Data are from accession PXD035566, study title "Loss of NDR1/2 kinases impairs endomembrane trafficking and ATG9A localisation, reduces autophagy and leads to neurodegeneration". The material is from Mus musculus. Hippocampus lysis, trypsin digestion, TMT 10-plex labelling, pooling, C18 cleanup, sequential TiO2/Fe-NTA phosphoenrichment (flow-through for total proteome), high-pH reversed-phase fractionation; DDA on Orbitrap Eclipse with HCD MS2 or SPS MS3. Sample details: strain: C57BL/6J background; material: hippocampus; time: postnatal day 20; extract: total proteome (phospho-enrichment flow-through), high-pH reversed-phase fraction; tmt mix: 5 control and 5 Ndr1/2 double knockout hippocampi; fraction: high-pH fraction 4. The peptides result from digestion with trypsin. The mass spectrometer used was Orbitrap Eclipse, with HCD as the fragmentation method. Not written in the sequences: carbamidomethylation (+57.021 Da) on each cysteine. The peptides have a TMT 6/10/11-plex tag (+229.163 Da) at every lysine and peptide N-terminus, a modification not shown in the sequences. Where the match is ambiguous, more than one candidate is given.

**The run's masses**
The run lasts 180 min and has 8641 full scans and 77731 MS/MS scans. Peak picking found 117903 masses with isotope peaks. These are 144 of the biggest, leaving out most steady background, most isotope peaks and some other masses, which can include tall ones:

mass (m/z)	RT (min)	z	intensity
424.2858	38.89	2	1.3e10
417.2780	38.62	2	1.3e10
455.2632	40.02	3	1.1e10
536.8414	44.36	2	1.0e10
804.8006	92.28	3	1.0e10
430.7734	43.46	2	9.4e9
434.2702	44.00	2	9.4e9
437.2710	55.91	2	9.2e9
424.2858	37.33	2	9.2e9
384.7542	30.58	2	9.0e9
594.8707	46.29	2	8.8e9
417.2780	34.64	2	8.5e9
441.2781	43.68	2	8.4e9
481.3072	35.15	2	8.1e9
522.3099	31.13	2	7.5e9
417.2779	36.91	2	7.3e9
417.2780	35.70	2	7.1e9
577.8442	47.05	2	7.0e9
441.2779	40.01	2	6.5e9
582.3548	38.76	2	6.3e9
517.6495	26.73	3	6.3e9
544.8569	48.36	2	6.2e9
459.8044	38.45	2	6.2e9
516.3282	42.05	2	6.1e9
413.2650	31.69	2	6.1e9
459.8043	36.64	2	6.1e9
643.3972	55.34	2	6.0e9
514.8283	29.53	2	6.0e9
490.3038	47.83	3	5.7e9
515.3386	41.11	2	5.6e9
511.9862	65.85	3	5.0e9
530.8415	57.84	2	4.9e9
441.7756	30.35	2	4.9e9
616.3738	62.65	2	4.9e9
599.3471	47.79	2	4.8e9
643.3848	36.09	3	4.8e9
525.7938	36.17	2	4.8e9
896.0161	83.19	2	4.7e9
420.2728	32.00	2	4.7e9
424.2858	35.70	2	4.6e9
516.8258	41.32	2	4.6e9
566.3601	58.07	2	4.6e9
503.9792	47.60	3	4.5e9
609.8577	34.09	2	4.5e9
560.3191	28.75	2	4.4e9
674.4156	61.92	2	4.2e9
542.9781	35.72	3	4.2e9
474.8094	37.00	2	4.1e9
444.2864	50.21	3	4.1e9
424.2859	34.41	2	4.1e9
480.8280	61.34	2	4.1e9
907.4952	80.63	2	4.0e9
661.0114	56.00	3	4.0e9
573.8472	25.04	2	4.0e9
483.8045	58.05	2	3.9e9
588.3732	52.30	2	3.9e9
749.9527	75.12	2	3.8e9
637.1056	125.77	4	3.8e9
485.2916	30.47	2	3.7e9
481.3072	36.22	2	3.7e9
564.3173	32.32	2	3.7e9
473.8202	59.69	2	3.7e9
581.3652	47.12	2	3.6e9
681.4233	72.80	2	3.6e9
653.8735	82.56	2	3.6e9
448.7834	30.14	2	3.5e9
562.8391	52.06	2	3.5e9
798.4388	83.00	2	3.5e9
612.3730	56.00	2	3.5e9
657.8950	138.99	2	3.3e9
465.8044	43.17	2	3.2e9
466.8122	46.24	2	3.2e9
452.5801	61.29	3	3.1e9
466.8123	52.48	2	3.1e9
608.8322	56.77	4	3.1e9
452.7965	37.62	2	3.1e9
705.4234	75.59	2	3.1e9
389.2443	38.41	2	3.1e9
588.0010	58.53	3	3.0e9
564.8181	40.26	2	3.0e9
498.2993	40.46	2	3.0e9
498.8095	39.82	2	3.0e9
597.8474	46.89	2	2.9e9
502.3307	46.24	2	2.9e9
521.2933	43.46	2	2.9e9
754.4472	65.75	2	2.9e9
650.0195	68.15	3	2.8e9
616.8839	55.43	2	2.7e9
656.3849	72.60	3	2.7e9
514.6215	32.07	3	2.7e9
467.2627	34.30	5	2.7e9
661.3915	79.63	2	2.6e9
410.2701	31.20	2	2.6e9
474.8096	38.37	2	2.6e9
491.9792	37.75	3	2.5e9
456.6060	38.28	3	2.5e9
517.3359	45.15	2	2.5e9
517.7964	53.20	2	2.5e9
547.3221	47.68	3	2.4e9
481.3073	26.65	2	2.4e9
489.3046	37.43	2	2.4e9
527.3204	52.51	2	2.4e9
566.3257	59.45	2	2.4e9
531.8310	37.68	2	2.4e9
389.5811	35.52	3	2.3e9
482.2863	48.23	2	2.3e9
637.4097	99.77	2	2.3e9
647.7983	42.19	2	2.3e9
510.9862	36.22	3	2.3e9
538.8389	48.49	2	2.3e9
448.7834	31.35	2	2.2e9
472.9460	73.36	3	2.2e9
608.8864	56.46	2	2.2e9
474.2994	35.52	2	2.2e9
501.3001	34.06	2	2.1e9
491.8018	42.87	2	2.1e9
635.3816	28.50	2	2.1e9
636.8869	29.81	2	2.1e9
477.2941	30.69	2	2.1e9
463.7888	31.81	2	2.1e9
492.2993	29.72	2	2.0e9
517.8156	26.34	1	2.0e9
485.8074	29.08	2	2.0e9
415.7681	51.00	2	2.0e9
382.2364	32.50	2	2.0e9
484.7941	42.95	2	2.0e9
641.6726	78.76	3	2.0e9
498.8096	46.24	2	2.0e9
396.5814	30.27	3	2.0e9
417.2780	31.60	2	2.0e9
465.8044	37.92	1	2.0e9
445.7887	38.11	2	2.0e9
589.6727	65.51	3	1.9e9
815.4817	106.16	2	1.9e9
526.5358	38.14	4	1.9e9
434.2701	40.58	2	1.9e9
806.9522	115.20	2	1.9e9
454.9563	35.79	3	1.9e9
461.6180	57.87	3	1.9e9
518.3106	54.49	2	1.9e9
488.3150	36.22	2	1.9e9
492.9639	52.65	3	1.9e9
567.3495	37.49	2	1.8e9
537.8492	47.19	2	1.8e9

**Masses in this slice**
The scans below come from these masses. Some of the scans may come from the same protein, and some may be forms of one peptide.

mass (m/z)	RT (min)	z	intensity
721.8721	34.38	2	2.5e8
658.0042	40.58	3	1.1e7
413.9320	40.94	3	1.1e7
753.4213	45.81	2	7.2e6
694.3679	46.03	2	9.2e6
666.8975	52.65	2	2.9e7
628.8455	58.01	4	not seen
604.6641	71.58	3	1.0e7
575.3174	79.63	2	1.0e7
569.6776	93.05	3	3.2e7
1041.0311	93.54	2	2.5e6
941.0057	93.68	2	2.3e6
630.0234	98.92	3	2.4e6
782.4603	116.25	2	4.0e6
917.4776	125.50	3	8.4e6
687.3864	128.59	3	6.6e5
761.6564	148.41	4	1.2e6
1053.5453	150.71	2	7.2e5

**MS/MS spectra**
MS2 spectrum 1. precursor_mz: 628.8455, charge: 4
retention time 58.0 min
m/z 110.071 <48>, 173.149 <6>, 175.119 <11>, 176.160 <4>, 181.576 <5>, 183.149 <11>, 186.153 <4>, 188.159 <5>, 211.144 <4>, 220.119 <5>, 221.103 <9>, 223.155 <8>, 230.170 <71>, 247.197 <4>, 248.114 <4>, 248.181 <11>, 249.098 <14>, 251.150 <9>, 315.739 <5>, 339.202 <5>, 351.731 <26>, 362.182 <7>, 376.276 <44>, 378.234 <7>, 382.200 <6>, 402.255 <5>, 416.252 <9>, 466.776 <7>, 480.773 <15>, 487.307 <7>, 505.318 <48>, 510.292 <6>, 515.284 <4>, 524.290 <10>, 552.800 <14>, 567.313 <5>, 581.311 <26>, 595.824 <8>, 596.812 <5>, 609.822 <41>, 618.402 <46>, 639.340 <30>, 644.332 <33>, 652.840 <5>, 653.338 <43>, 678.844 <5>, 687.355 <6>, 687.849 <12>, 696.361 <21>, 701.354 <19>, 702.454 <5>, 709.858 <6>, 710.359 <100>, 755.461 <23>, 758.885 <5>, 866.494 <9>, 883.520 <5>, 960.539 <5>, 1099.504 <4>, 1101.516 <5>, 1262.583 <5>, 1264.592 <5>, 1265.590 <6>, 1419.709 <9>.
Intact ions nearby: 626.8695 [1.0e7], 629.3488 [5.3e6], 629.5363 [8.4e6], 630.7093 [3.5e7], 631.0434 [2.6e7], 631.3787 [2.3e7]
Sequences that fit:
1. KDEESGGGSNPLQHLEK	very high
Interpreted peaks:
* 376.276 = y1
* 505.318 = y2
* 618.402 = y3
* 755.461 = y4
* 378.234 = y4++
* 883.520 = y5
* 702.454 = b2
* 351.731 = b2++
* 416.252 = b3++
* 960.539 = b4
* 480.773 = b4++
* 524.290 = b5++
* 552.800 = b6++
* 581.311 = b7++
* 609.822 = b8++
* 653.338 = b9++
* 1419.709 = b10
* 710.359 = b10++
* 758.885 = b11++
* 487.307 = y2-H2O
* 866.494 = y5-NH3
* 515.284 = b5-H2O++
* 644.332 = b9-H2O++
* 701.354 = b10-H2O++
* 183.149 = internal-PL-CO
* 211.144 = internal-PL
* 223.155 = internal-HL-CO
* 251.150 = internal-HL
* 339.202 = internal-PLQ
* 110.071 = immonium H
* 230.170 = tag ion

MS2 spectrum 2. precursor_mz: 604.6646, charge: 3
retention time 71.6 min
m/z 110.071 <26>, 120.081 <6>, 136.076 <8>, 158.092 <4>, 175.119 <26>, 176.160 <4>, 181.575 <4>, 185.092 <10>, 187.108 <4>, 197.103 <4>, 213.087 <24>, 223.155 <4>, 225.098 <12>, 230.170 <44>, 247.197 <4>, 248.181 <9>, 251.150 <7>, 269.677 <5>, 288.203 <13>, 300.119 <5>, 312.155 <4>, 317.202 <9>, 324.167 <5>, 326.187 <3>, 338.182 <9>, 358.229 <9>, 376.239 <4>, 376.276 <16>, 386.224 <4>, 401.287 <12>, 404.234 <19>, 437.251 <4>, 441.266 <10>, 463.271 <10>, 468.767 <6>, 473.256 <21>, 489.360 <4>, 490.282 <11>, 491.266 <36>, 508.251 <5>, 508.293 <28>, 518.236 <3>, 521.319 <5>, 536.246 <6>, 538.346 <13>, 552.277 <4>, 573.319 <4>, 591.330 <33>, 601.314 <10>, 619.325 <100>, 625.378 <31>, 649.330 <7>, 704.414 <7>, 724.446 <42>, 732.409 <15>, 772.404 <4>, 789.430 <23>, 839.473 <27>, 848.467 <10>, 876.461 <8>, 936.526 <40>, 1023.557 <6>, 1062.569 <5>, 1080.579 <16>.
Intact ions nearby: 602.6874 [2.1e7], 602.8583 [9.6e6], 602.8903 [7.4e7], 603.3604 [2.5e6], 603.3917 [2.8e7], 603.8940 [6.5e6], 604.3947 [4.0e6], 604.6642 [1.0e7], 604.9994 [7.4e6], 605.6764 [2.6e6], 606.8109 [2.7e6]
Sequences that fit:
1. SSSQLGSPDVSHLIR	very high
Interpreted peaks:
* 175.119 = y1
* 288.203 = y2
* 401.287 = y3
* 538.346 = y4
* 269.677 = y4++
* 625.378 = y5
* 724.446 = y6
* 839.473 = y7
* 936.526 = y8
* 468.767 = y8++
* 1023.557 = y9
* 1080.579 = y10
* 317.202 = b1
* 404.234 = b2
* 491.266 = b3
* 619.325 = b4
* 732.409 = b5
* 789.430 = b6
* 876.461 = b7
* 158.092 = y1-NH3
* 521.319 = y4-NH3
* 1062.569 = y10-H2O
* 386.224 = b2-H2O
* 473.256 = b3-H2O
* 601.314 = b4-H2O
* 772.404 = b6-NH3
* 376.239 = a2
* 463.271 = a3
* 591.330 = a4
* 704.414 = a5
* 848.467 = a7
* 185.092 = internal-SP
* 187.108 = internal-VS
* 197.103 = internal-SH-CO
* 213.087 = internal-PD
* 223.155 = internal-HL-CO
* 225.098 = internal-SH
* 251.150 = internal-HL
* 300.119 = internal-SPD
* 312.155 = internal-PDV
* 324.167 = internal-VSH
* 338.182 = internal-SHL
* 437.251 = internal-VSHL
* 536.246 = internal-PDVSH
* 649.330 = internal-PDVSHL
* 110.071 = immonium H
* 230.170 = tag ion

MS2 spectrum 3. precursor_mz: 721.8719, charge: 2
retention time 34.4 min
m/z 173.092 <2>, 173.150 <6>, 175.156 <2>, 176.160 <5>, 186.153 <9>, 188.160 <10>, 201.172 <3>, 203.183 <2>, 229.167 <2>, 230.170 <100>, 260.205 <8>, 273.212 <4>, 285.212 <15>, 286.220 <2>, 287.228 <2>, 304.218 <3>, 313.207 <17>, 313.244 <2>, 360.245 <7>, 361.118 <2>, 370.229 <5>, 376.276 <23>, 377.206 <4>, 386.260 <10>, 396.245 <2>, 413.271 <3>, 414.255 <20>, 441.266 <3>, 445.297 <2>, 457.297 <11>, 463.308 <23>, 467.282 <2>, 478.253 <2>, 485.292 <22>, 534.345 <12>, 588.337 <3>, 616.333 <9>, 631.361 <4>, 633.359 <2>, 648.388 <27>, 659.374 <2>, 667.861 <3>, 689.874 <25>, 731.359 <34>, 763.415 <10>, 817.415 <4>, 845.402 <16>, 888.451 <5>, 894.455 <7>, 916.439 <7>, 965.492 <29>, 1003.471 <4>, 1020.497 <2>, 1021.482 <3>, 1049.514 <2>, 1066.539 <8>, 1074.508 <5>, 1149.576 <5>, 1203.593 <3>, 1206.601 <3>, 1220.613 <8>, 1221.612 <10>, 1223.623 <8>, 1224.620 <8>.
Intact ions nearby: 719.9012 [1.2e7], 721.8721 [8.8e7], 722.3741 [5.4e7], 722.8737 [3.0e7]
Sequences that fit:
1. M(ox)TAMDNASK	very high
Interpreted peaks:
* 376.276 = y1
* 463.308 = y2
* 534.345 = y3
* 648.388 = y4
* 763.415 = y5
* 894.455 = y6
* 965.492 = y7
* 1066.539 = y8
* 377.206 = b1
* 478.253 = b2
* 445.297 = y2-H2O
* 631.361 = y4-NH3
* 1049.514 = y8-NH3
* 414.255 = b2-CH4SO
* 485.292 = b3-CH4SO
* 616.333 = b4-CH4SO
* 731.359 = b5-CH4SO
* 845.402 = b6-CH4SO
* 916.439 = b7-CH4SO
* 1003.471 = b8-CH4SO
* 689.874 = precursor-CH4SO++
* 361.118 = internal-MDN
* 230.170 = tag ion

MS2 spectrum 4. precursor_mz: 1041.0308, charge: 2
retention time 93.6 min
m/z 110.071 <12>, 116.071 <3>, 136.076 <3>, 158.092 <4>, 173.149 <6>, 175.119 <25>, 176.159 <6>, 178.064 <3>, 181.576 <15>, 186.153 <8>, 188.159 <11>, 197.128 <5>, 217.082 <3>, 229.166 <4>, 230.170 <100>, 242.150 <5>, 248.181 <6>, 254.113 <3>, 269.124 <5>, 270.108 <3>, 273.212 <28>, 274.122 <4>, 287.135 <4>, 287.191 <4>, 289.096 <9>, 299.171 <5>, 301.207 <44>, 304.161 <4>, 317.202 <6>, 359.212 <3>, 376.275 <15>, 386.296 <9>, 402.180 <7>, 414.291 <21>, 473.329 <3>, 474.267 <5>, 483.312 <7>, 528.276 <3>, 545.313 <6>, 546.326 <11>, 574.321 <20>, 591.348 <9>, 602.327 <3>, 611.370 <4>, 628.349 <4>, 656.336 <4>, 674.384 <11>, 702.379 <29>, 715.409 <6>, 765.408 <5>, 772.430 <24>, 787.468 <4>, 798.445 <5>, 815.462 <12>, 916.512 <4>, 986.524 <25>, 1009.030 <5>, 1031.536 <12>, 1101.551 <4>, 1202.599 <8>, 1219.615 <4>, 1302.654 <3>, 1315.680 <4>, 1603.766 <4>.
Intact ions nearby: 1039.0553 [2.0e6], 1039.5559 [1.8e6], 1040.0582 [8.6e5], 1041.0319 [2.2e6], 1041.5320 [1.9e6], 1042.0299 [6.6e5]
Sequences that fit:
1. ALCQITDSTM(ox)LQAVER	very high
Interpreted peaks:
* 175.119 = y1
* 304.161 = y2
* 474.267 = y4
* 602.327 = y5
* 715.409 = y6
* 301.207 = b1
* 414.291 = b2
* 574.321 = b3
* 702.379 = b4
* 815.462 = b5
* 916.512 = b6
* 1031.536 = b7
* 1219.615 = b9
* 158.092 = y1-NH3
* 287.135 = y2-NH3
* 798.445 = y7-CH4SO
* 986.524 = y9-CH4SO
* 1315.680 = y12-CH4SO
* 1603.766 = y14-CH4SO
* 1101.551 = b8-NH3
* 1202.599 = b9-NH3
* 1302.654 = b10-CH4SO
* 273.212 = a1
* 386.296 = a2
* 546.326 = a3
* 674.384 = a4
* 787.468 = a5
* 1009.030 = precursor-CH4SO++
* 217.082 = internal-TD
* 242.150 = internal-QI
* 274.122 = internal-LC
* 289.096 = internal-CQ
* 299.171 = internal-QAV
* 402.180 = internal-LCQ
* 230.170 = tag ion

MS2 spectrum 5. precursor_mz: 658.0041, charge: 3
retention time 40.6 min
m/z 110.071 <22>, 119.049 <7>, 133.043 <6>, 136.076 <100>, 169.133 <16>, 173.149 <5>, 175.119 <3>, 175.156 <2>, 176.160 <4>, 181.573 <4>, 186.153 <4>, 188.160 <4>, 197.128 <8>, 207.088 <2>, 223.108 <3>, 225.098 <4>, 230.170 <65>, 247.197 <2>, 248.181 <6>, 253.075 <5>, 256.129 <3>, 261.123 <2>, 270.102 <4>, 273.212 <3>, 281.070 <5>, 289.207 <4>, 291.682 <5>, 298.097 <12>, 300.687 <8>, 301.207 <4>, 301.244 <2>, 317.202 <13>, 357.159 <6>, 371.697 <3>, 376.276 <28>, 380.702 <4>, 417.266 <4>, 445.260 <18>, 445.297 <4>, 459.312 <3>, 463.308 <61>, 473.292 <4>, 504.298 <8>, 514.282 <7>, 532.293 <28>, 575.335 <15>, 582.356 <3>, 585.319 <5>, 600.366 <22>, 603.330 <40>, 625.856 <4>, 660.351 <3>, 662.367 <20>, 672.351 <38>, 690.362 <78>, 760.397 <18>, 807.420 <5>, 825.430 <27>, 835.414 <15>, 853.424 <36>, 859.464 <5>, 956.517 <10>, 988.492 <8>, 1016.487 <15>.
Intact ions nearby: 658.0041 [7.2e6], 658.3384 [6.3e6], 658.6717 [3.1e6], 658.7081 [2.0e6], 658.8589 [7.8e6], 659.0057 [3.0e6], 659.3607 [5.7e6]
Sequences that fit:
1. SQSASYYPVCHSK	very high
Interpreted peaks:
* 376.276 = y1
* 463.308 = y2
* 600.366 = y3
* 300.687 = y3++
* 760.397 = y4
* 380.702 = y4++
* 859.464 = y5
* 956.517 = y6
* 317.202 = b1
* 445.260 = b2
* 532.293 = b3
* 603.330 = b4
* 690.362 = b5
* 853.424 = b6
* 1016.487 = b7
* 445.297 = y2-H2O
* 582.356 = y3-H2O
* 291.682 = y3-H2O++
* 371.697 = y4-H2O++
* 514.282 = b3-H2O
* 585.319 = b4-H2O
* 672.351 = b5-H2O
* 835.414 = b6-H2O
* 289.207 = a1
* 417.266 = a2
* 504.298 = a3
* 575.335 = a4
* 662.367 = a5
* 825.430 = a6
* 988.492 = a7
* 169.133 = internal-PV-CO
* 197.128 = internal-PV
* 207.088 = internal-HS-H2O
* 225.098 = internal-HS
* 261.123 = internal-YP
* 270.102 = internal-CH-CO
* 298.097 = internal-CH
* 357.159 = internal-PVC
* 110.071 = immonium H
* 133.043 = immonium C(cam)
* 136.076 = immonium Y
* 230.170 = tag ion

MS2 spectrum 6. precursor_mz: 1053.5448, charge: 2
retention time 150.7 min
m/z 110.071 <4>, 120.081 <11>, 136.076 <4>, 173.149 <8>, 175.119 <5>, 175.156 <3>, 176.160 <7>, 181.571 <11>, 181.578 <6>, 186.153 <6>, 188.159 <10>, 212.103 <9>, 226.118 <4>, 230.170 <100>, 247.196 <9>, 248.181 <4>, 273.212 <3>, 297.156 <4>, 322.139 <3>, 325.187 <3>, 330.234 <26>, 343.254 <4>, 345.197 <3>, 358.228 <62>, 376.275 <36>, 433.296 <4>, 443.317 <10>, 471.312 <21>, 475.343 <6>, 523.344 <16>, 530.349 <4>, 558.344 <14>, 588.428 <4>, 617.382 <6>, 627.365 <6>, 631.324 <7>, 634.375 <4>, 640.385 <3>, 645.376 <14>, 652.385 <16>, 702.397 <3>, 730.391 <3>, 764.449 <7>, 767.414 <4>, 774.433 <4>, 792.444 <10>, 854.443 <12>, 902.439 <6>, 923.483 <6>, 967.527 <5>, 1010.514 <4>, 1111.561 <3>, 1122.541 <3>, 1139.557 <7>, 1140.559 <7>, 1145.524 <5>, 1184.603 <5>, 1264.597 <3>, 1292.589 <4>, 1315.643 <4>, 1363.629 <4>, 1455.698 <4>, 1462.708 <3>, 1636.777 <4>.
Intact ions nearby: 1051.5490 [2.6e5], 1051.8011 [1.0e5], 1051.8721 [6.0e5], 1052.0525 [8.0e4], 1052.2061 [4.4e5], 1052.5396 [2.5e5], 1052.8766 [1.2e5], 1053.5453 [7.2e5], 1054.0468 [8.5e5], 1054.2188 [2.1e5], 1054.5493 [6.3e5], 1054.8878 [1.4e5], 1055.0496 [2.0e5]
Sequences that fit:
1. QISSFMSEISDEFK	very high
Interpreted peaks:
* 376.275 = y1
* 523.344 = y2
* 652.385 = y3
* 767.414 = y4
* 854.443 = y5
* 967.527 = y6
* 358.228 = b1
* 471.312 = b2
* 558.344 = b3
* 645.376 = b4
* 792.444 = b5
* 923.483 = b6
* 1010.514 = b7
* 1139.557 = b8
* 634.375 = y3-H2O
* 627.365 = b4-H2O
* 774.433 = b5-H2O
* 1122.541 = b8-NH3
* 330.234 = a1
* 443.317 = a2
* 530.349 = a3
* 617.382 = a4
* 764.449 = a5
* 1111.561 = a8
* 322.139 = internal-SSF
* 120.081 = immonium F
* 230.170 = tag ion
* 1140.559 = b8 13C

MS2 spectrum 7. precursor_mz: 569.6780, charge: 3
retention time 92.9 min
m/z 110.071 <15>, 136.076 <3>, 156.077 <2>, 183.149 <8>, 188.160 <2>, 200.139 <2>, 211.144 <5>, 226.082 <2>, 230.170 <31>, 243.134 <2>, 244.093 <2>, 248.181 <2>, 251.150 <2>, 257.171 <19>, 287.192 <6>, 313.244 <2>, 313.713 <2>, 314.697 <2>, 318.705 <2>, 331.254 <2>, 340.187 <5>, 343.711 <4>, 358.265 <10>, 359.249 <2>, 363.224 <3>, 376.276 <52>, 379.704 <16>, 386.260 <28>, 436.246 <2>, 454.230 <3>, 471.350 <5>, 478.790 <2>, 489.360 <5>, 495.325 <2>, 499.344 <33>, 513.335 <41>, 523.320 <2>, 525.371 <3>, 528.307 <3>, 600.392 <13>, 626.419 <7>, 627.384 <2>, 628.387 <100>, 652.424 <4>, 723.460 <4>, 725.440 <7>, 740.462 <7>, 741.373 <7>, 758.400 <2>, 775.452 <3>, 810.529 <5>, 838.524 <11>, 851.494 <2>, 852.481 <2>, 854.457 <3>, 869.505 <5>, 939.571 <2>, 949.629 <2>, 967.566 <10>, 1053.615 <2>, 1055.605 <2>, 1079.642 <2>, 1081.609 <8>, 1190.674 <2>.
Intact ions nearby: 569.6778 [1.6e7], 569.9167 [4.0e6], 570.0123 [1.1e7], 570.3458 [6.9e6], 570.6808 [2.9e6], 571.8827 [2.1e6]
Sequences that fit:
1. GVLEPLENLHK	very high
Interpreted peaks:
* 376.276 = y1
* 513.335 = y2
* 257.171 = y2++
* 626.419 = y3
* 313.713 = y3++
* 740.462 = y4
* 869.505 = y5
* 1079.642 = y7
* 287.192 = b1
* 386.260 = b2
* 499.344 = b3
* 628.387 = b4
* 725.440 = b5
* 838.524 = b6
* 967.566 = b7
* 1081.609 = b8
* 359.249 = y1-NH3
* 495.325 = y2-H2O
* 851.494 = y5-H2O
* 852.481 = y5-NH3
* 1190.674 = y8-H2O
* 358.265 = a2
* 471.350 = a3
* 600.392 = a4
* 810.529 = a6
* 939.571 = a7
* 1053.615 = a8
* 183.149 = internal-PL-CO
* 211.144 = internal-PL
* 226.082 = internal-EN-H2O
* 243.134 = internal-LE
* 244.093 = internal-EN
* 251.150 = internal-LH
* 340.187 = internal-LEP
* 454.230 = internal-PLEN
* 110.071 = immonium H
* 230.170 = tag ion

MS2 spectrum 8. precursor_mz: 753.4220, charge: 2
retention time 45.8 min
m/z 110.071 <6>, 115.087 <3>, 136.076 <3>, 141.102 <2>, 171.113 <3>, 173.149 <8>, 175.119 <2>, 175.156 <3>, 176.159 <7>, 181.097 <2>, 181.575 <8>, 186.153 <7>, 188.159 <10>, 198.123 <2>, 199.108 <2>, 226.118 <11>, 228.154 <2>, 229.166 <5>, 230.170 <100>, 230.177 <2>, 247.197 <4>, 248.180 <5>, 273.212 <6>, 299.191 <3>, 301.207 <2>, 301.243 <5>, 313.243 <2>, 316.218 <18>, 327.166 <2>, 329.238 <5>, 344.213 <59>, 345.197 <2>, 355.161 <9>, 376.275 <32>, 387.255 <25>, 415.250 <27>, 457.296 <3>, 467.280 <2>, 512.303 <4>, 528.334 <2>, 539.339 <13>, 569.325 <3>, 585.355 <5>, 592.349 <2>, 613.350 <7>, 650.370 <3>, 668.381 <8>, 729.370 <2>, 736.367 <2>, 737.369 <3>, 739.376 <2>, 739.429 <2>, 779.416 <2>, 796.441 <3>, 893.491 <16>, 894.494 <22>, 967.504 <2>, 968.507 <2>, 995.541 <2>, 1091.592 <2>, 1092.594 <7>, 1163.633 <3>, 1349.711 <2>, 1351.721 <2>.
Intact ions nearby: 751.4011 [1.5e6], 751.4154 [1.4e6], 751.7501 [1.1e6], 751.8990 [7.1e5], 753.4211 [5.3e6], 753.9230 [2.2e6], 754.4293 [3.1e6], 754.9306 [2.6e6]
Sequences that fit:
1. NALFYEYK	low
2. NALFYYEK	very low
The peaks leave doubt about the order of one residue pair.
Interpreted peaks (best match):
* 376.275 = y1
* 539.339 = y2
* 668.381 = y3
* 1091.592 = y6
* 344.213 = b1
* 415.250 = b2
* 528.334 = b3
* 967.504 = b6
* 650.370 = y3-H2O
* 316.218 = a1
* 387.255 = a2
* 136.076 = immonium Y
* 230.170 = tag ion
* 968.507 = b6 13C

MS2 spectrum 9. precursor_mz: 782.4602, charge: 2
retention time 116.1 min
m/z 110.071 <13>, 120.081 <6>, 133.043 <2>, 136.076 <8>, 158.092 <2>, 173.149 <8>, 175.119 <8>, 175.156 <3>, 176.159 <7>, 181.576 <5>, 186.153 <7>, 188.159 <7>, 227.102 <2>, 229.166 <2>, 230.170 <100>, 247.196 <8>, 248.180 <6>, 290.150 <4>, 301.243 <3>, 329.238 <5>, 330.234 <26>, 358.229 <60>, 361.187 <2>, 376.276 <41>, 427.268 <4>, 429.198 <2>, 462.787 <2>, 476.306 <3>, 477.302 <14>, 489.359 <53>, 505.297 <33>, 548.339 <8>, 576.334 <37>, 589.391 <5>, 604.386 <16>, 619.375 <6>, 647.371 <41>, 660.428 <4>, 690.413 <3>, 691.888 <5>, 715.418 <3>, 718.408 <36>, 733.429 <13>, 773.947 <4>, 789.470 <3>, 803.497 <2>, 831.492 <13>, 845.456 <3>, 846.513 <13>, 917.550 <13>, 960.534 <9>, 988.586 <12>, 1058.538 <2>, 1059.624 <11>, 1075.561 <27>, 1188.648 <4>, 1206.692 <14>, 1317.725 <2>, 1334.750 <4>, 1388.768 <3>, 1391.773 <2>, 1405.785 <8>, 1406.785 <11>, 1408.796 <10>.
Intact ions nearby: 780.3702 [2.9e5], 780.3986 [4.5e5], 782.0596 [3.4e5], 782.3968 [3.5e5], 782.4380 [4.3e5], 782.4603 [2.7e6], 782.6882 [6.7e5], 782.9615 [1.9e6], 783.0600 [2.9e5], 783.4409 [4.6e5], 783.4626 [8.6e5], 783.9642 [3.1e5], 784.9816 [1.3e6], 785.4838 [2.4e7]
Sequences that fit:
1. QFAAALEDLK	very high
Interpreted peaks:
* 376.276 = y1
* 489.359 = y2
* 604.386 = y3
* 733.429 = y4
* 846.513 = y5
* 917.550 = y6
* 988.586 = y7
* 1059.624 = y8
* 1206.692 = y9
* 358.229 = b1
* 505.297 = b2
* 576.334 = b3
* 647.371 = b4
* 718.408 = b5
* 831.492 = b6
* 960.534 = b7
* 1075.561 = b8
* 1188.648 = b9
* 715.418 = y4-H2O
* 1058.538 = b8-NH3
* 330.234 = a1
* 477.302 = a2
* 548.339 = a3
* 619.375 = a4
* 690.413 = a5
* 803.497 = a6
* 773.947 = precursor-NH3++
* 290.150 = internal-FAA
* 361.187 = internal-FAAA
* 429.198 = internal-ALED
* 120.081 = immonium F
* 230.170 = tag ion

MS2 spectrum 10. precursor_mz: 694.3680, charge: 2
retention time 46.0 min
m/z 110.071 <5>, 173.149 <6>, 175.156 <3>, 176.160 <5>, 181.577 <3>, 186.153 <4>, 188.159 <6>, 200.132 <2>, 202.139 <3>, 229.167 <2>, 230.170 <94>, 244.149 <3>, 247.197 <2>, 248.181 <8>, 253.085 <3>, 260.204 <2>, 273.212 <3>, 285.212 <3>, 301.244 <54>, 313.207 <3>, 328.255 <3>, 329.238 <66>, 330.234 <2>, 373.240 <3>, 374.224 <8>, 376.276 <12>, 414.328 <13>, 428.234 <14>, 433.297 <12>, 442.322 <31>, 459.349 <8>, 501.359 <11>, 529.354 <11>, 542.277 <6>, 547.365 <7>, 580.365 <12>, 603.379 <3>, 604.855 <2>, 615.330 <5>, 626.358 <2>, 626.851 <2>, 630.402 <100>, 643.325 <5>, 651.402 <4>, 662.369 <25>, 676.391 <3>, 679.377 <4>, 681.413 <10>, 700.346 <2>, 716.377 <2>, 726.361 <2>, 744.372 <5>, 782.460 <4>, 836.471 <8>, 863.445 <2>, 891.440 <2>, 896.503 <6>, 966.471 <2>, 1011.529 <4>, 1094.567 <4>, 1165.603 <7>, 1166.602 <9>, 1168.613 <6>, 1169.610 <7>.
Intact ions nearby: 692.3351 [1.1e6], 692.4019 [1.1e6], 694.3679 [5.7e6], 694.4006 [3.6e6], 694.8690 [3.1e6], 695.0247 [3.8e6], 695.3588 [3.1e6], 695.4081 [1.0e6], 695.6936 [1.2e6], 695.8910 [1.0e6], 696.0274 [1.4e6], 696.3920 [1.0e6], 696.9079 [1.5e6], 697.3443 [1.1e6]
Sequences that fit:
1. M(ox)DNTTFGK	high
Interpreted peaks:
* 376.276 = y1
* 433.297 = y2
* 580.365 = y3
* 681.413 = y4
* 782.460 = y5
* 896.503 = y6
* 1011.529 = y7
* 428.234 = b2-CH4SO
* 542.277 = b3-CH4SO
* 643.325 = b4-CH4SO
* 744.372 = b5-CH4SO
* 891.440 = b6-CH4SO
* 662.369 = precursor-CH4SO++
* 230.170 = tag ion

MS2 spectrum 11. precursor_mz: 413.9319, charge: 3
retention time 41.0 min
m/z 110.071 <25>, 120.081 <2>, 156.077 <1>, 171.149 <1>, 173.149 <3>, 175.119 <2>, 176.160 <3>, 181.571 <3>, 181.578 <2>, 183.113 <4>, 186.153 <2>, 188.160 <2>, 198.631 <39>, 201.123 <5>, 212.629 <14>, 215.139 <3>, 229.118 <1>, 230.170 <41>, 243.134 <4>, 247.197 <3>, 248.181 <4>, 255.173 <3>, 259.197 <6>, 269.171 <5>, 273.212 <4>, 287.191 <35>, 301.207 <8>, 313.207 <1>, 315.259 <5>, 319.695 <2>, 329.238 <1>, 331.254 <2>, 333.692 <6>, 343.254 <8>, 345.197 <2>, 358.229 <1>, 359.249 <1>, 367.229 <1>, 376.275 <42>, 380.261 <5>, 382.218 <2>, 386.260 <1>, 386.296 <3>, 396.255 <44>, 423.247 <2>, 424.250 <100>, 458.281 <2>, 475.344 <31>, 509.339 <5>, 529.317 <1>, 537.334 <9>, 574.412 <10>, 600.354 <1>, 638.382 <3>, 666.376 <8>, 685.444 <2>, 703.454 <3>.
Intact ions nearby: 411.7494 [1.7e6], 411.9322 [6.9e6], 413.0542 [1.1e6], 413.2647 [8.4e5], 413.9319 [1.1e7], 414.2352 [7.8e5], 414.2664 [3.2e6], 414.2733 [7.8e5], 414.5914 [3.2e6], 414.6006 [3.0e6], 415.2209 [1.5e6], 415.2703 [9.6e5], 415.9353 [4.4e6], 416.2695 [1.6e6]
Sequences that fit:
1. GHLEVVK	moderate
2. GHIEVVK	very low
The I/L forms fit the peaks equally well.
Interpreted peaks (best match):
* 376.275 = y1
* 475.344 = y2
* 574.412 = y3
* 703.454 = y4
* 287.191 = b1
* 424.250 = b2
* 212.629 = b2++
* 537.334 = b3
* 269.171 = b3++
* 666.376 = b4
* 333.692 = b4++
* 359.249 = y1-NH3
* 685.444 = y4-H2O
* 259.197 = a1
* 396.255 = a2
* 509.339 = a3
* 638.382 = a4
* 201.123 = internal-EV-CO
* 215.139 = internal-LE-CO
* 229.118 = internal-EV
* 243.134 = internal-LE
* 110.071 = immonium H
* 230.170 = tag ion

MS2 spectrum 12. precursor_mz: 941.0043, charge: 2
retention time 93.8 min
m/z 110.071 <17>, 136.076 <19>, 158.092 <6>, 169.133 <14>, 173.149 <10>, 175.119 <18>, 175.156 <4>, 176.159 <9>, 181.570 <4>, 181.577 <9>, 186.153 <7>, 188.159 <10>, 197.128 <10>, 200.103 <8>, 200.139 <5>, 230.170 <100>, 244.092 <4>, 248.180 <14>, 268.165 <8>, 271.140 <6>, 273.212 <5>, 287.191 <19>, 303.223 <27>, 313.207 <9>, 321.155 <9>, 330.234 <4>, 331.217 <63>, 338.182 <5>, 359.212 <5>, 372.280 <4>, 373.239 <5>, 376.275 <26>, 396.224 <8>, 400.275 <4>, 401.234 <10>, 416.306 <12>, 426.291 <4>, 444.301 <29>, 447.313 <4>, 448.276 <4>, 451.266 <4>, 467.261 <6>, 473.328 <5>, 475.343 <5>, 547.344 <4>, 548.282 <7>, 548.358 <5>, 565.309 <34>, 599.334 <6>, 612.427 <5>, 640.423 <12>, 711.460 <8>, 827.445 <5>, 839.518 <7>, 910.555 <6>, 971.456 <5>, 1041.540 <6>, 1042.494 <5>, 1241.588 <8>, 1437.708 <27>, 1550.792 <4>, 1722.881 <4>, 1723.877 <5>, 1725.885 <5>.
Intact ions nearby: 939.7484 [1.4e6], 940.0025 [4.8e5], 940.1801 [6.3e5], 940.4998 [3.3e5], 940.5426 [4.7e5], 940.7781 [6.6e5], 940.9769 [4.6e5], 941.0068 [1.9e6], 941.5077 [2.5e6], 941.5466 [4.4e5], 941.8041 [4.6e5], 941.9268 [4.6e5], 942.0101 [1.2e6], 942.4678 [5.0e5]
Sequences that fit:
1. TLPVAQAYQDNLYR	very high
Interpreted peaks:
* 175.119 = y1
* 338.182 = y2
* 451.266 = y3
* 565.309 = y4
* 971.456 = y7
* 1042.494 = y8
* 1241.588 = y10
* 1437.708 = y12
* 1550.792 = y13
* 331.217 = b1
* 444.301 = b2
* 640.423 = b4
* 711.460 = b5
* 839.518 = b6
* 910.555 = b7
* 158.092 = y1-NH3
* 321.155 = y2-NH3
* 548.282 = y4-NH3
* 426.291 = b2-H2O
* 303.223 = a1
* 416.306 = a2
* 612.427 = a4
* 169.133 = internal-PV-CO
* 197.128 = internal-PV
* 200.103 = internal-AQ
* 244.092 = internal-QD
* 268.165 = internal-PVA
* 271.140 = internal-AQA
* 396.224 = internal-PVAQ
* 467.261 = internal-PVAQA
* 136.076 = immonium Y
* 230.170 = tag ion

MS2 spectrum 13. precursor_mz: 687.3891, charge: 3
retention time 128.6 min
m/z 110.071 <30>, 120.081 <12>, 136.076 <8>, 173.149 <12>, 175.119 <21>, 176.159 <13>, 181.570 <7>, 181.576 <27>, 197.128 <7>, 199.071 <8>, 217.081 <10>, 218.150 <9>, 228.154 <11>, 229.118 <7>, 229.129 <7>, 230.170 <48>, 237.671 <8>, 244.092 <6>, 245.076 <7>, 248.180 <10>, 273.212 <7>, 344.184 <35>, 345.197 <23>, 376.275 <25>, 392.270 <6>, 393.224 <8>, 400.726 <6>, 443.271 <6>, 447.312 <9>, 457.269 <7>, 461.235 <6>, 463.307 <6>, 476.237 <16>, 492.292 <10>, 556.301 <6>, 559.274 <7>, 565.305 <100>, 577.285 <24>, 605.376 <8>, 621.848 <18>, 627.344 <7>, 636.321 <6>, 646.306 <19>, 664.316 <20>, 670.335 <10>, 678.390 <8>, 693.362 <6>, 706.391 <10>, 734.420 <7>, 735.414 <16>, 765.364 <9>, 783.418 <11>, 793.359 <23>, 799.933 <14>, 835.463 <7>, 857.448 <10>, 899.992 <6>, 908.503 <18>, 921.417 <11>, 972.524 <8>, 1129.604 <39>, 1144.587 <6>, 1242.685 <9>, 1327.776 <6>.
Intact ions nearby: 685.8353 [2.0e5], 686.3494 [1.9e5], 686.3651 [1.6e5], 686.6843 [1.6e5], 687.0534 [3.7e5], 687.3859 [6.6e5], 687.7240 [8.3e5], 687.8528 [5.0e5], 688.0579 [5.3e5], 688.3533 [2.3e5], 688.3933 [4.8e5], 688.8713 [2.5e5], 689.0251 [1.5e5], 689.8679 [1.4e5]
Sequences that fit:
1. EKM(ox)GFGSISRVFAR selected as M+1	moderate
Interpreted peaks:
* 175.119 = y1
* 393.224 = y3
* 492.292 = y4
* 706.391 = b9++
* 229.129 = y2-NH3
* 120.081 = immonium F
* 230.170 = tag ion

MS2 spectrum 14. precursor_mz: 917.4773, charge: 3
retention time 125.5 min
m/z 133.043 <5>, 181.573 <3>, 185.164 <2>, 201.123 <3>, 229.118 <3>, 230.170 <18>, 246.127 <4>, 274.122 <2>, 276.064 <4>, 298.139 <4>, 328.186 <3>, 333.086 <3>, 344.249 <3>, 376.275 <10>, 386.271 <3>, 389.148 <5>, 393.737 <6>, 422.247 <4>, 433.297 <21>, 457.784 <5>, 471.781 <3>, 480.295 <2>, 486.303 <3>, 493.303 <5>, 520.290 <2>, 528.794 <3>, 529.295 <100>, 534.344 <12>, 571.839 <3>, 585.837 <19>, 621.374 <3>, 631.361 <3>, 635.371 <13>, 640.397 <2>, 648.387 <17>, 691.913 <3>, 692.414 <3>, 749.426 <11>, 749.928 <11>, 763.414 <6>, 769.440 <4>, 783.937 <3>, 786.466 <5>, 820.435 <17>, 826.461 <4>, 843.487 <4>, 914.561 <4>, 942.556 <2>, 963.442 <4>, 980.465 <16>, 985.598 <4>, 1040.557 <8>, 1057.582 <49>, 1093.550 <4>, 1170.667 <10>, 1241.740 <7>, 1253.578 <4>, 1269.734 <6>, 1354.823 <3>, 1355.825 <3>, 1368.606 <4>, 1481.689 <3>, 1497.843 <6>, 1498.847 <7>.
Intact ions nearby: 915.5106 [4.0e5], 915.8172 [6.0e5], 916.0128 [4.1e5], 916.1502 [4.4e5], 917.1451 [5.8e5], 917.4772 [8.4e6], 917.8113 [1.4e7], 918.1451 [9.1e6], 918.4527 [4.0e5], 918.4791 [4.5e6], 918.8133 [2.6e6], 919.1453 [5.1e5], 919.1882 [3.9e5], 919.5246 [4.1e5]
Sequences that fit:
1. RISAEGVDIVLDCLCGDNTGK	very high
Interpreted peaks:
* 376.275 = y1
* 433.297 = y2
* 534.344 = y3
* 648.387 = y4
* 763.414 = y5
* 820.435 = y6
* 980.465 = y7
* 1093.550 = y8
* 1253.578 = y9
* 1368.606 = y10
* 1481.689 = y11
* 386.271 = b1
* 786.466 = b5
* 393.737 = b5++
* 843.487 = b6
* 422.247 = b6++
* 942.556 = b7
* 471.781 = b7++
* 1057.582 = b8
* 529.295 = b8++
* 1170.667 = b9
* 585.837 = b9++
* 1269.734 = b10
* 635.371 = b10++
* 691.913 = b11++
* 1497.843 = b12
* 749.426 = b12++
* 631.361 = y4-NH3
* 963.442 = y7-NH3
* 640.397 = b4-NH3
* 769.440 = b5-NH3
* 826.461 = b6-NH3
* 1040.557 = b8-NH3
* 520.290 = b8-H2O++
* 914.561 = a7
* 1241.740 = a10
* 201.123 = internal-IS
* 229.118 = internal-DI
* 246.127 = internal-CL-CO
* 274.122 = internal-CL
* 276.064 = internal-DC
* 328.186 = internal-VDI
* 333.086 = internal-CGD
* 389.148 = internal-LDC
* 133.043 = immonium C(cam)
* 230.170 = tag ion
* 692.414 = b11++ 13C
* 749.928 = b12++ 13C
* 1498.847 = b12 13C

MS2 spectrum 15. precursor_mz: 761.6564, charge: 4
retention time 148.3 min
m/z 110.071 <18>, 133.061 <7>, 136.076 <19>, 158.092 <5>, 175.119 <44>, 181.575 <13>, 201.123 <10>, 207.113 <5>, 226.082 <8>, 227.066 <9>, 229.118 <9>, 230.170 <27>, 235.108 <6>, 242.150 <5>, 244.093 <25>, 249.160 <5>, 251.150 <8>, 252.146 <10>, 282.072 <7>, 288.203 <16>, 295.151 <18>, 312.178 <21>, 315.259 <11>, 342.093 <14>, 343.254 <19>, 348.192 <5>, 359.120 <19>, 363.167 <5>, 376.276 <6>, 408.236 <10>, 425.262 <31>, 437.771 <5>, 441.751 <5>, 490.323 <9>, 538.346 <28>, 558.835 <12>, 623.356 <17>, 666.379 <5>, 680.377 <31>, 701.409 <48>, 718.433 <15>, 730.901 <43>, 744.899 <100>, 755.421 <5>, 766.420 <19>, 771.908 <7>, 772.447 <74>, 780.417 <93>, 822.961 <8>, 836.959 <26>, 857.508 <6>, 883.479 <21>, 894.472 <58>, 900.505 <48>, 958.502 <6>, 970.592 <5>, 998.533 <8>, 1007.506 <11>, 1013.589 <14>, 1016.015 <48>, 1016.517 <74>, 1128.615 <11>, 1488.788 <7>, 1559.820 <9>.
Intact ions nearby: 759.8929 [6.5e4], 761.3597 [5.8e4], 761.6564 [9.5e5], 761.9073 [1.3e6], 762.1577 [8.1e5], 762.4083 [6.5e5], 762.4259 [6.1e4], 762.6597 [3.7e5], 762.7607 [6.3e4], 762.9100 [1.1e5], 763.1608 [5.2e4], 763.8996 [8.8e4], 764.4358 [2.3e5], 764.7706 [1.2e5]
Sequences that fit:
1. IFLDRLEENEAIDQDLQAYILHR	very high
Interpreted peaks:
* 175.119 = y1
* 312.178 = y2
* 425.262 = y3
* 538.346 = y4
* 701.409 = y5
* 772.447 = y6
* 900.505 = y7
* 1013.589 = y8
* 1128.615 = y9
* 343.254 = b1
* 490.323 = b2
* 718.433 = b4
* 437.771 = b5++
* 558.835 = b7++
* 623.356 = b8++
* 680.377 = b9++
* 1488.788 = b10
* 744.899 = b10++
* 1559.820 = b11
* 780.417 = b11++
* 836.959 = b12++
* 894.472 = b13++
* 958.502 = b14++
* 1016.015 = b15++
* 158.092 = y1-NH3
* 295.151 = y2-NH3
* 408.236 = y3-NH3
* 755.421 = y6-NH3
* 883.479 = y7-NH3
* 857.508 = b5-NH3
* 970.592 = b6-NH3
* 771.908 = b11-NH3++
* 1007.506 = b15-NH3++
* 315.259 = a1
* 201.123 = internal-LD-CO
* 207.113 = internal-AY-CO
* 226.082 = internal-EN-H2O
* 229.118 = internal-LD
* 235.108 = internal-AY
* 242.150 = internal-LQ
* 244.093 = internal-EN
* 251.150 = internal-LH
* 348.192 = internal-AYI
* 359.120 = internal-DQD
* 363.167 = internal-QAY
* 110.071 = immonium H
* 136.076 = immonium Y
* 230.170 = tag ion
* 1016.517 = b15++ 13C

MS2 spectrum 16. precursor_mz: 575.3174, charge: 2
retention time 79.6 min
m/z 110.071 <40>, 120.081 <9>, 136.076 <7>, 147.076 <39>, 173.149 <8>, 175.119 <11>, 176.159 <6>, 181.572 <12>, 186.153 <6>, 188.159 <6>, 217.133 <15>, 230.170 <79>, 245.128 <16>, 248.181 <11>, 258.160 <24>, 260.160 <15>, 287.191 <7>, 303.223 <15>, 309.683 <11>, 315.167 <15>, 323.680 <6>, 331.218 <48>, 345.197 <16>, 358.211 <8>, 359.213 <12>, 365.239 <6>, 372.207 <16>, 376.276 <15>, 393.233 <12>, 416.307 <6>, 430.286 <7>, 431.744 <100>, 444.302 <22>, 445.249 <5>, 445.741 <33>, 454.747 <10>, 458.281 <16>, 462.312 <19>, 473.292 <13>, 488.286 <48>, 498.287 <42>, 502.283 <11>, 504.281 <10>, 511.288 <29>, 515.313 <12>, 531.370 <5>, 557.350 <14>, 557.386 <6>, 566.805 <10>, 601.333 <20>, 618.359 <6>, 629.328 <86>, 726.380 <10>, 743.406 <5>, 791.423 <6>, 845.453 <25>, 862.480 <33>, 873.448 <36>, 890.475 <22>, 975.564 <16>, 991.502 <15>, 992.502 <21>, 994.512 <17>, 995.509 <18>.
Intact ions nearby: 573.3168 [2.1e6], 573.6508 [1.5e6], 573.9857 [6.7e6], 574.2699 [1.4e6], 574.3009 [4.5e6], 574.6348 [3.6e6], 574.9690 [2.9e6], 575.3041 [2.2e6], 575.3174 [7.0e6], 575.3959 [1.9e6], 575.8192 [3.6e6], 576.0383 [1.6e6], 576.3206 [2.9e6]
Sequences that fit:
1. ERMPFIQ	very high
Interpreted peaks:
* 147.076 = y1
* 260.160 = y2
* 504.281 = y4
* 791.423 = y6
* 359.213 = b1
* 515.313 = b2
* 743.406 = b4
* 372.207 = b4++
* 890.475 = b5
* 445.741 = b5++
* 502.283 = b6++
* 498.287 = b2-NH3
* 629.328 = b3-NH3
* 726.380 = b4-NH3
* 873.448 = b5-NH3
* 331.218 = a1
* 618.359 = a3
* 862.480 = a5
* 566.805 = precursor-NH3++
* 358.211 = internal-PFI
* 120.081 = immonium F
* 230.170 = tag ion

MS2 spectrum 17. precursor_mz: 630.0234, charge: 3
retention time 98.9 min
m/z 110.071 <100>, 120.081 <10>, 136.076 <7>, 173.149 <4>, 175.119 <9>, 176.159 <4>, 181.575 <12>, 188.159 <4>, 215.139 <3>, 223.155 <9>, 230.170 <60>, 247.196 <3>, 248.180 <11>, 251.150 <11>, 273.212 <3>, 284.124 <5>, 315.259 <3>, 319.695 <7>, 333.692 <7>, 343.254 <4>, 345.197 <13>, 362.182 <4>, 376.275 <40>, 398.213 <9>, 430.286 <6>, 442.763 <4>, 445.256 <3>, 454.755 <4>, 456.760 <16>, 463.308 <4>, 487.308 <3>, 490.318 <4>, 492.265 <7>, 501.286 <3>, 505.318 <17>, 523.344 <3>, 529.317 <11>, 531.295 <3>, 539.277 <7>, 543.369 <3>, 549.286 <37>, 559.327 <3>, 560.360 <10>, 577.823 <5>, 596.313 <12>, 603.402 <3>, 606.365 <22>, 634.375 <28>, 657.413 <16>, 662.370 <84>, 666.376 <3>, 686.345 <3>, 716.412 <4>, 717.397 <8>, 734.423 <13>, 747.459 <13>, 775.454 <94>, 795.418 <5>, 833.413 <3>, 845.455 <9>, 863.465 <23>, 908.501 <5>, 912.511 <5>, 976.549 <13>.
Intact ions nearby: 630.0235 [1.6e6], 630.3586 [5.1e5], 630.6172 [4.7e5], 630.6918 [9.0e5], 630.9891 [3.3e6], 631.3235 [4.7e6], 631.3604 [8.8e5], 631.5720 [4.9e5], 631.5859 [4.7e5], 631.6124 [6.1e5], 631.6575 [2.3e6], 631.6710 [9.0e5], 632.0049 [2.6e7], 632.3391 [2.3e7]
Sequences that fit:
1. DFGLLHLEQTEK	very high
Interpreted peaks:
* 376.275 = y1
* 505.318 = y2
* 606.365 = y3
* 734.423 = y4
* 863.465 = y5
* 976.549 = y6
* 345.197 = b1
* 492.265 = b2
* 549.286 = b3
* 662.370 = b4
* 775.454 = b5
* 912.511 = b6
* 456.760 = b6++
* 577.823 = b8++
* 487.308 = y2-H2O
* 716.412 = y4-H2O
* 717.397 = y4-NH3
* 845.455 = y5-H2O
* 634.375 = a4
* 747.459 = a5
* 223.155 = internal-LH-CO
* 251.150 = internal-LH
* 110.071 = immonium H
* 120.081 = immonium F
* 230.170 = tag ion

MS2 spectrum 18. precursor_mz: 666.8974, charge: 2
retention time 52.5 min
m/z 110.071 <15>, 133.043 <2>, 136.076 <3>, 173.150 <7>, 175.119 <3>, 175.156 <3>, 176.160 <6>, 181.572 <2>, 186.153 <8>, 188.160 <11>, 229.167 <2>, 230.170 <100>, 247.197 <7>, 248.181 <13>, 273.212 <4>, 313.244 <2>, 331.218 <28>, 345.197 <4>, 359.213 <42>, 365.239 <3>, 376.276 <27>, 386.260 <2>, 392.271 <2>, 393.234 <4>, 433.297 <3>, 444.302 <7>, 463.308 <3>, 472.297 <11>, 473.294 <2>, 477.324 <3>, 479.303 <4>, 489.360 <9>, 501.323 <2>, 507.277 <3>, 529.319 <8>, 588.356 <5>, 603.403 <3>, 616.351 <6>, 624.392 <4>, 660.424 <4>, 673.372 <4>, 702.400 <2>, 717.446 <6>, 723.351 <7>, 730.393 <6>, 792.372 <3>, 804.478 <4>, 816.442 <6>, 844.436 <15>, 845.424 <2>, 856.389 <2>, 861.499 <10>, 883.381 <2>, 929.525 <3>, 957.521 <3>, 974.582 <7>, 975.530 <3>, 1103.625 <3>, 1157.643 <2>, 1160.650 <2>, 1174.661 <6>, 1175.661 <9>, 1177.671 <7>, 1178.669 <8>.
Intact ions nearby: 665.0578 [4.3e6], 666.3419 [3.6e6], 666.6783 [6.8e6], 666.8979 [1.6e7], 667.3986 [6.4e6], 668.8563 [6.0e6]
Sequences that fit:
1. ELGSGGNLK	very high
Interpreted peaks:
* 376.276 = y1
* 489.360 = y2
* 603.403 = y3
* 660.424 = y4
* 717.446 = y5
* 804.478 = y6
* 861.499 = y7
* 974.582 = y8
* 359.213 = b1
* 472.297 = b2
* 529.319 = b3
* 616.351 = b4
* 673.372 = b5
* 730.393 = b6
* 844.436 = b7
* 957.521 = b8
* 331.218 = a1
* 444.302 = a2
* 501.323 = a3
* 588.356 = a4
* 702.400 = a6
* 816.442 = a7
* 929.525 = a8
* 230.170 = tag ion

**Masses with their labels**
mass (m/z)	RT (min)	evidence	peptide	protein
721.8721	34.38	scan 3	M(ox)TAMDNASK	Atp5f1c
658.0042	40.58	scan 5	SQSASYYPVCHSK	Tanc2
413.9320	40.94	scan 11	GHLEVVK (I or L uncertain)	Tanc2 (or a close relative)
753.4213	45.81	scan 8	NALFYEYK (only a guess)	-
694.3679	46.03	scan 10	M(ox)DNTTFGK	Tanc2
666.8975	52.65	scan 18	ELGSGGNLK	Tanc2
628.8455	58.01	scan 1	KDEESGGGSNPLQHLEK	Copg1
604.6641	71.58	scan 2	SSSQLGSPDVSHLIR	Tanc2
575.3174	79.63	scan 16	ERMPFIQ	Vat1l
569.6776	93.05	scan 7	GVLEPLENLHK	Tanc2
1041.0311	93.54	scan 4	ALCQITDSTM(ox)LQAVER	Copg1
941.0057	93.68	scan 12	TLPVAQAYQDNLYR	Tanc2
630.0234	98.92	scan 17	DFGLLHLEQTEK	Dzip3
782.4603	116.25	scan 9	QFAAALEDLK	Tanc2
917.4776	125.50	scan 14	RISAEGVDIVLDCLCGDNTGK	Vat1l
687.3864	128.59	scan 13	EKM(ox)GFGSISRVFAR selected as M+1 (uncertain)	-
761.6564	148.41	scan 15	IFLDRLEENEAIDQDLQAYILHR	Tanc2
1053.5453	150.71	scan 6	QISSFMSEISDEFK	Copg1

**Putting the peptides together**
- Scans 1, 4 and 6: 3 peptides of Coatomer subunit gamma-1 (Copg1, Q9QZE5). These scans cover residues 8-24, 127-142 and 363-376 of its 874 residues.
- Scans 2, 5, 7, 9, 10, 11, 12, 15 and 18: 9 peptides of Protein TANC2 (Tanc2, A2A690). These scans cover residues 204-212, 518-528, 595-617, 634-641, 962-968, 1340-1349, 1724-1736, 1742-1756 and 1956-1969 of its 1994 residues. 1 of the peptides could also come from a close relative.
- Scans 14 and 16: 2 peptides of Synaptic vesicle membrane protein VAT-1 homolog-like (Vat1l, Q80TB8). These scans cover residues 239-259 and 411-417 of its 417 residues.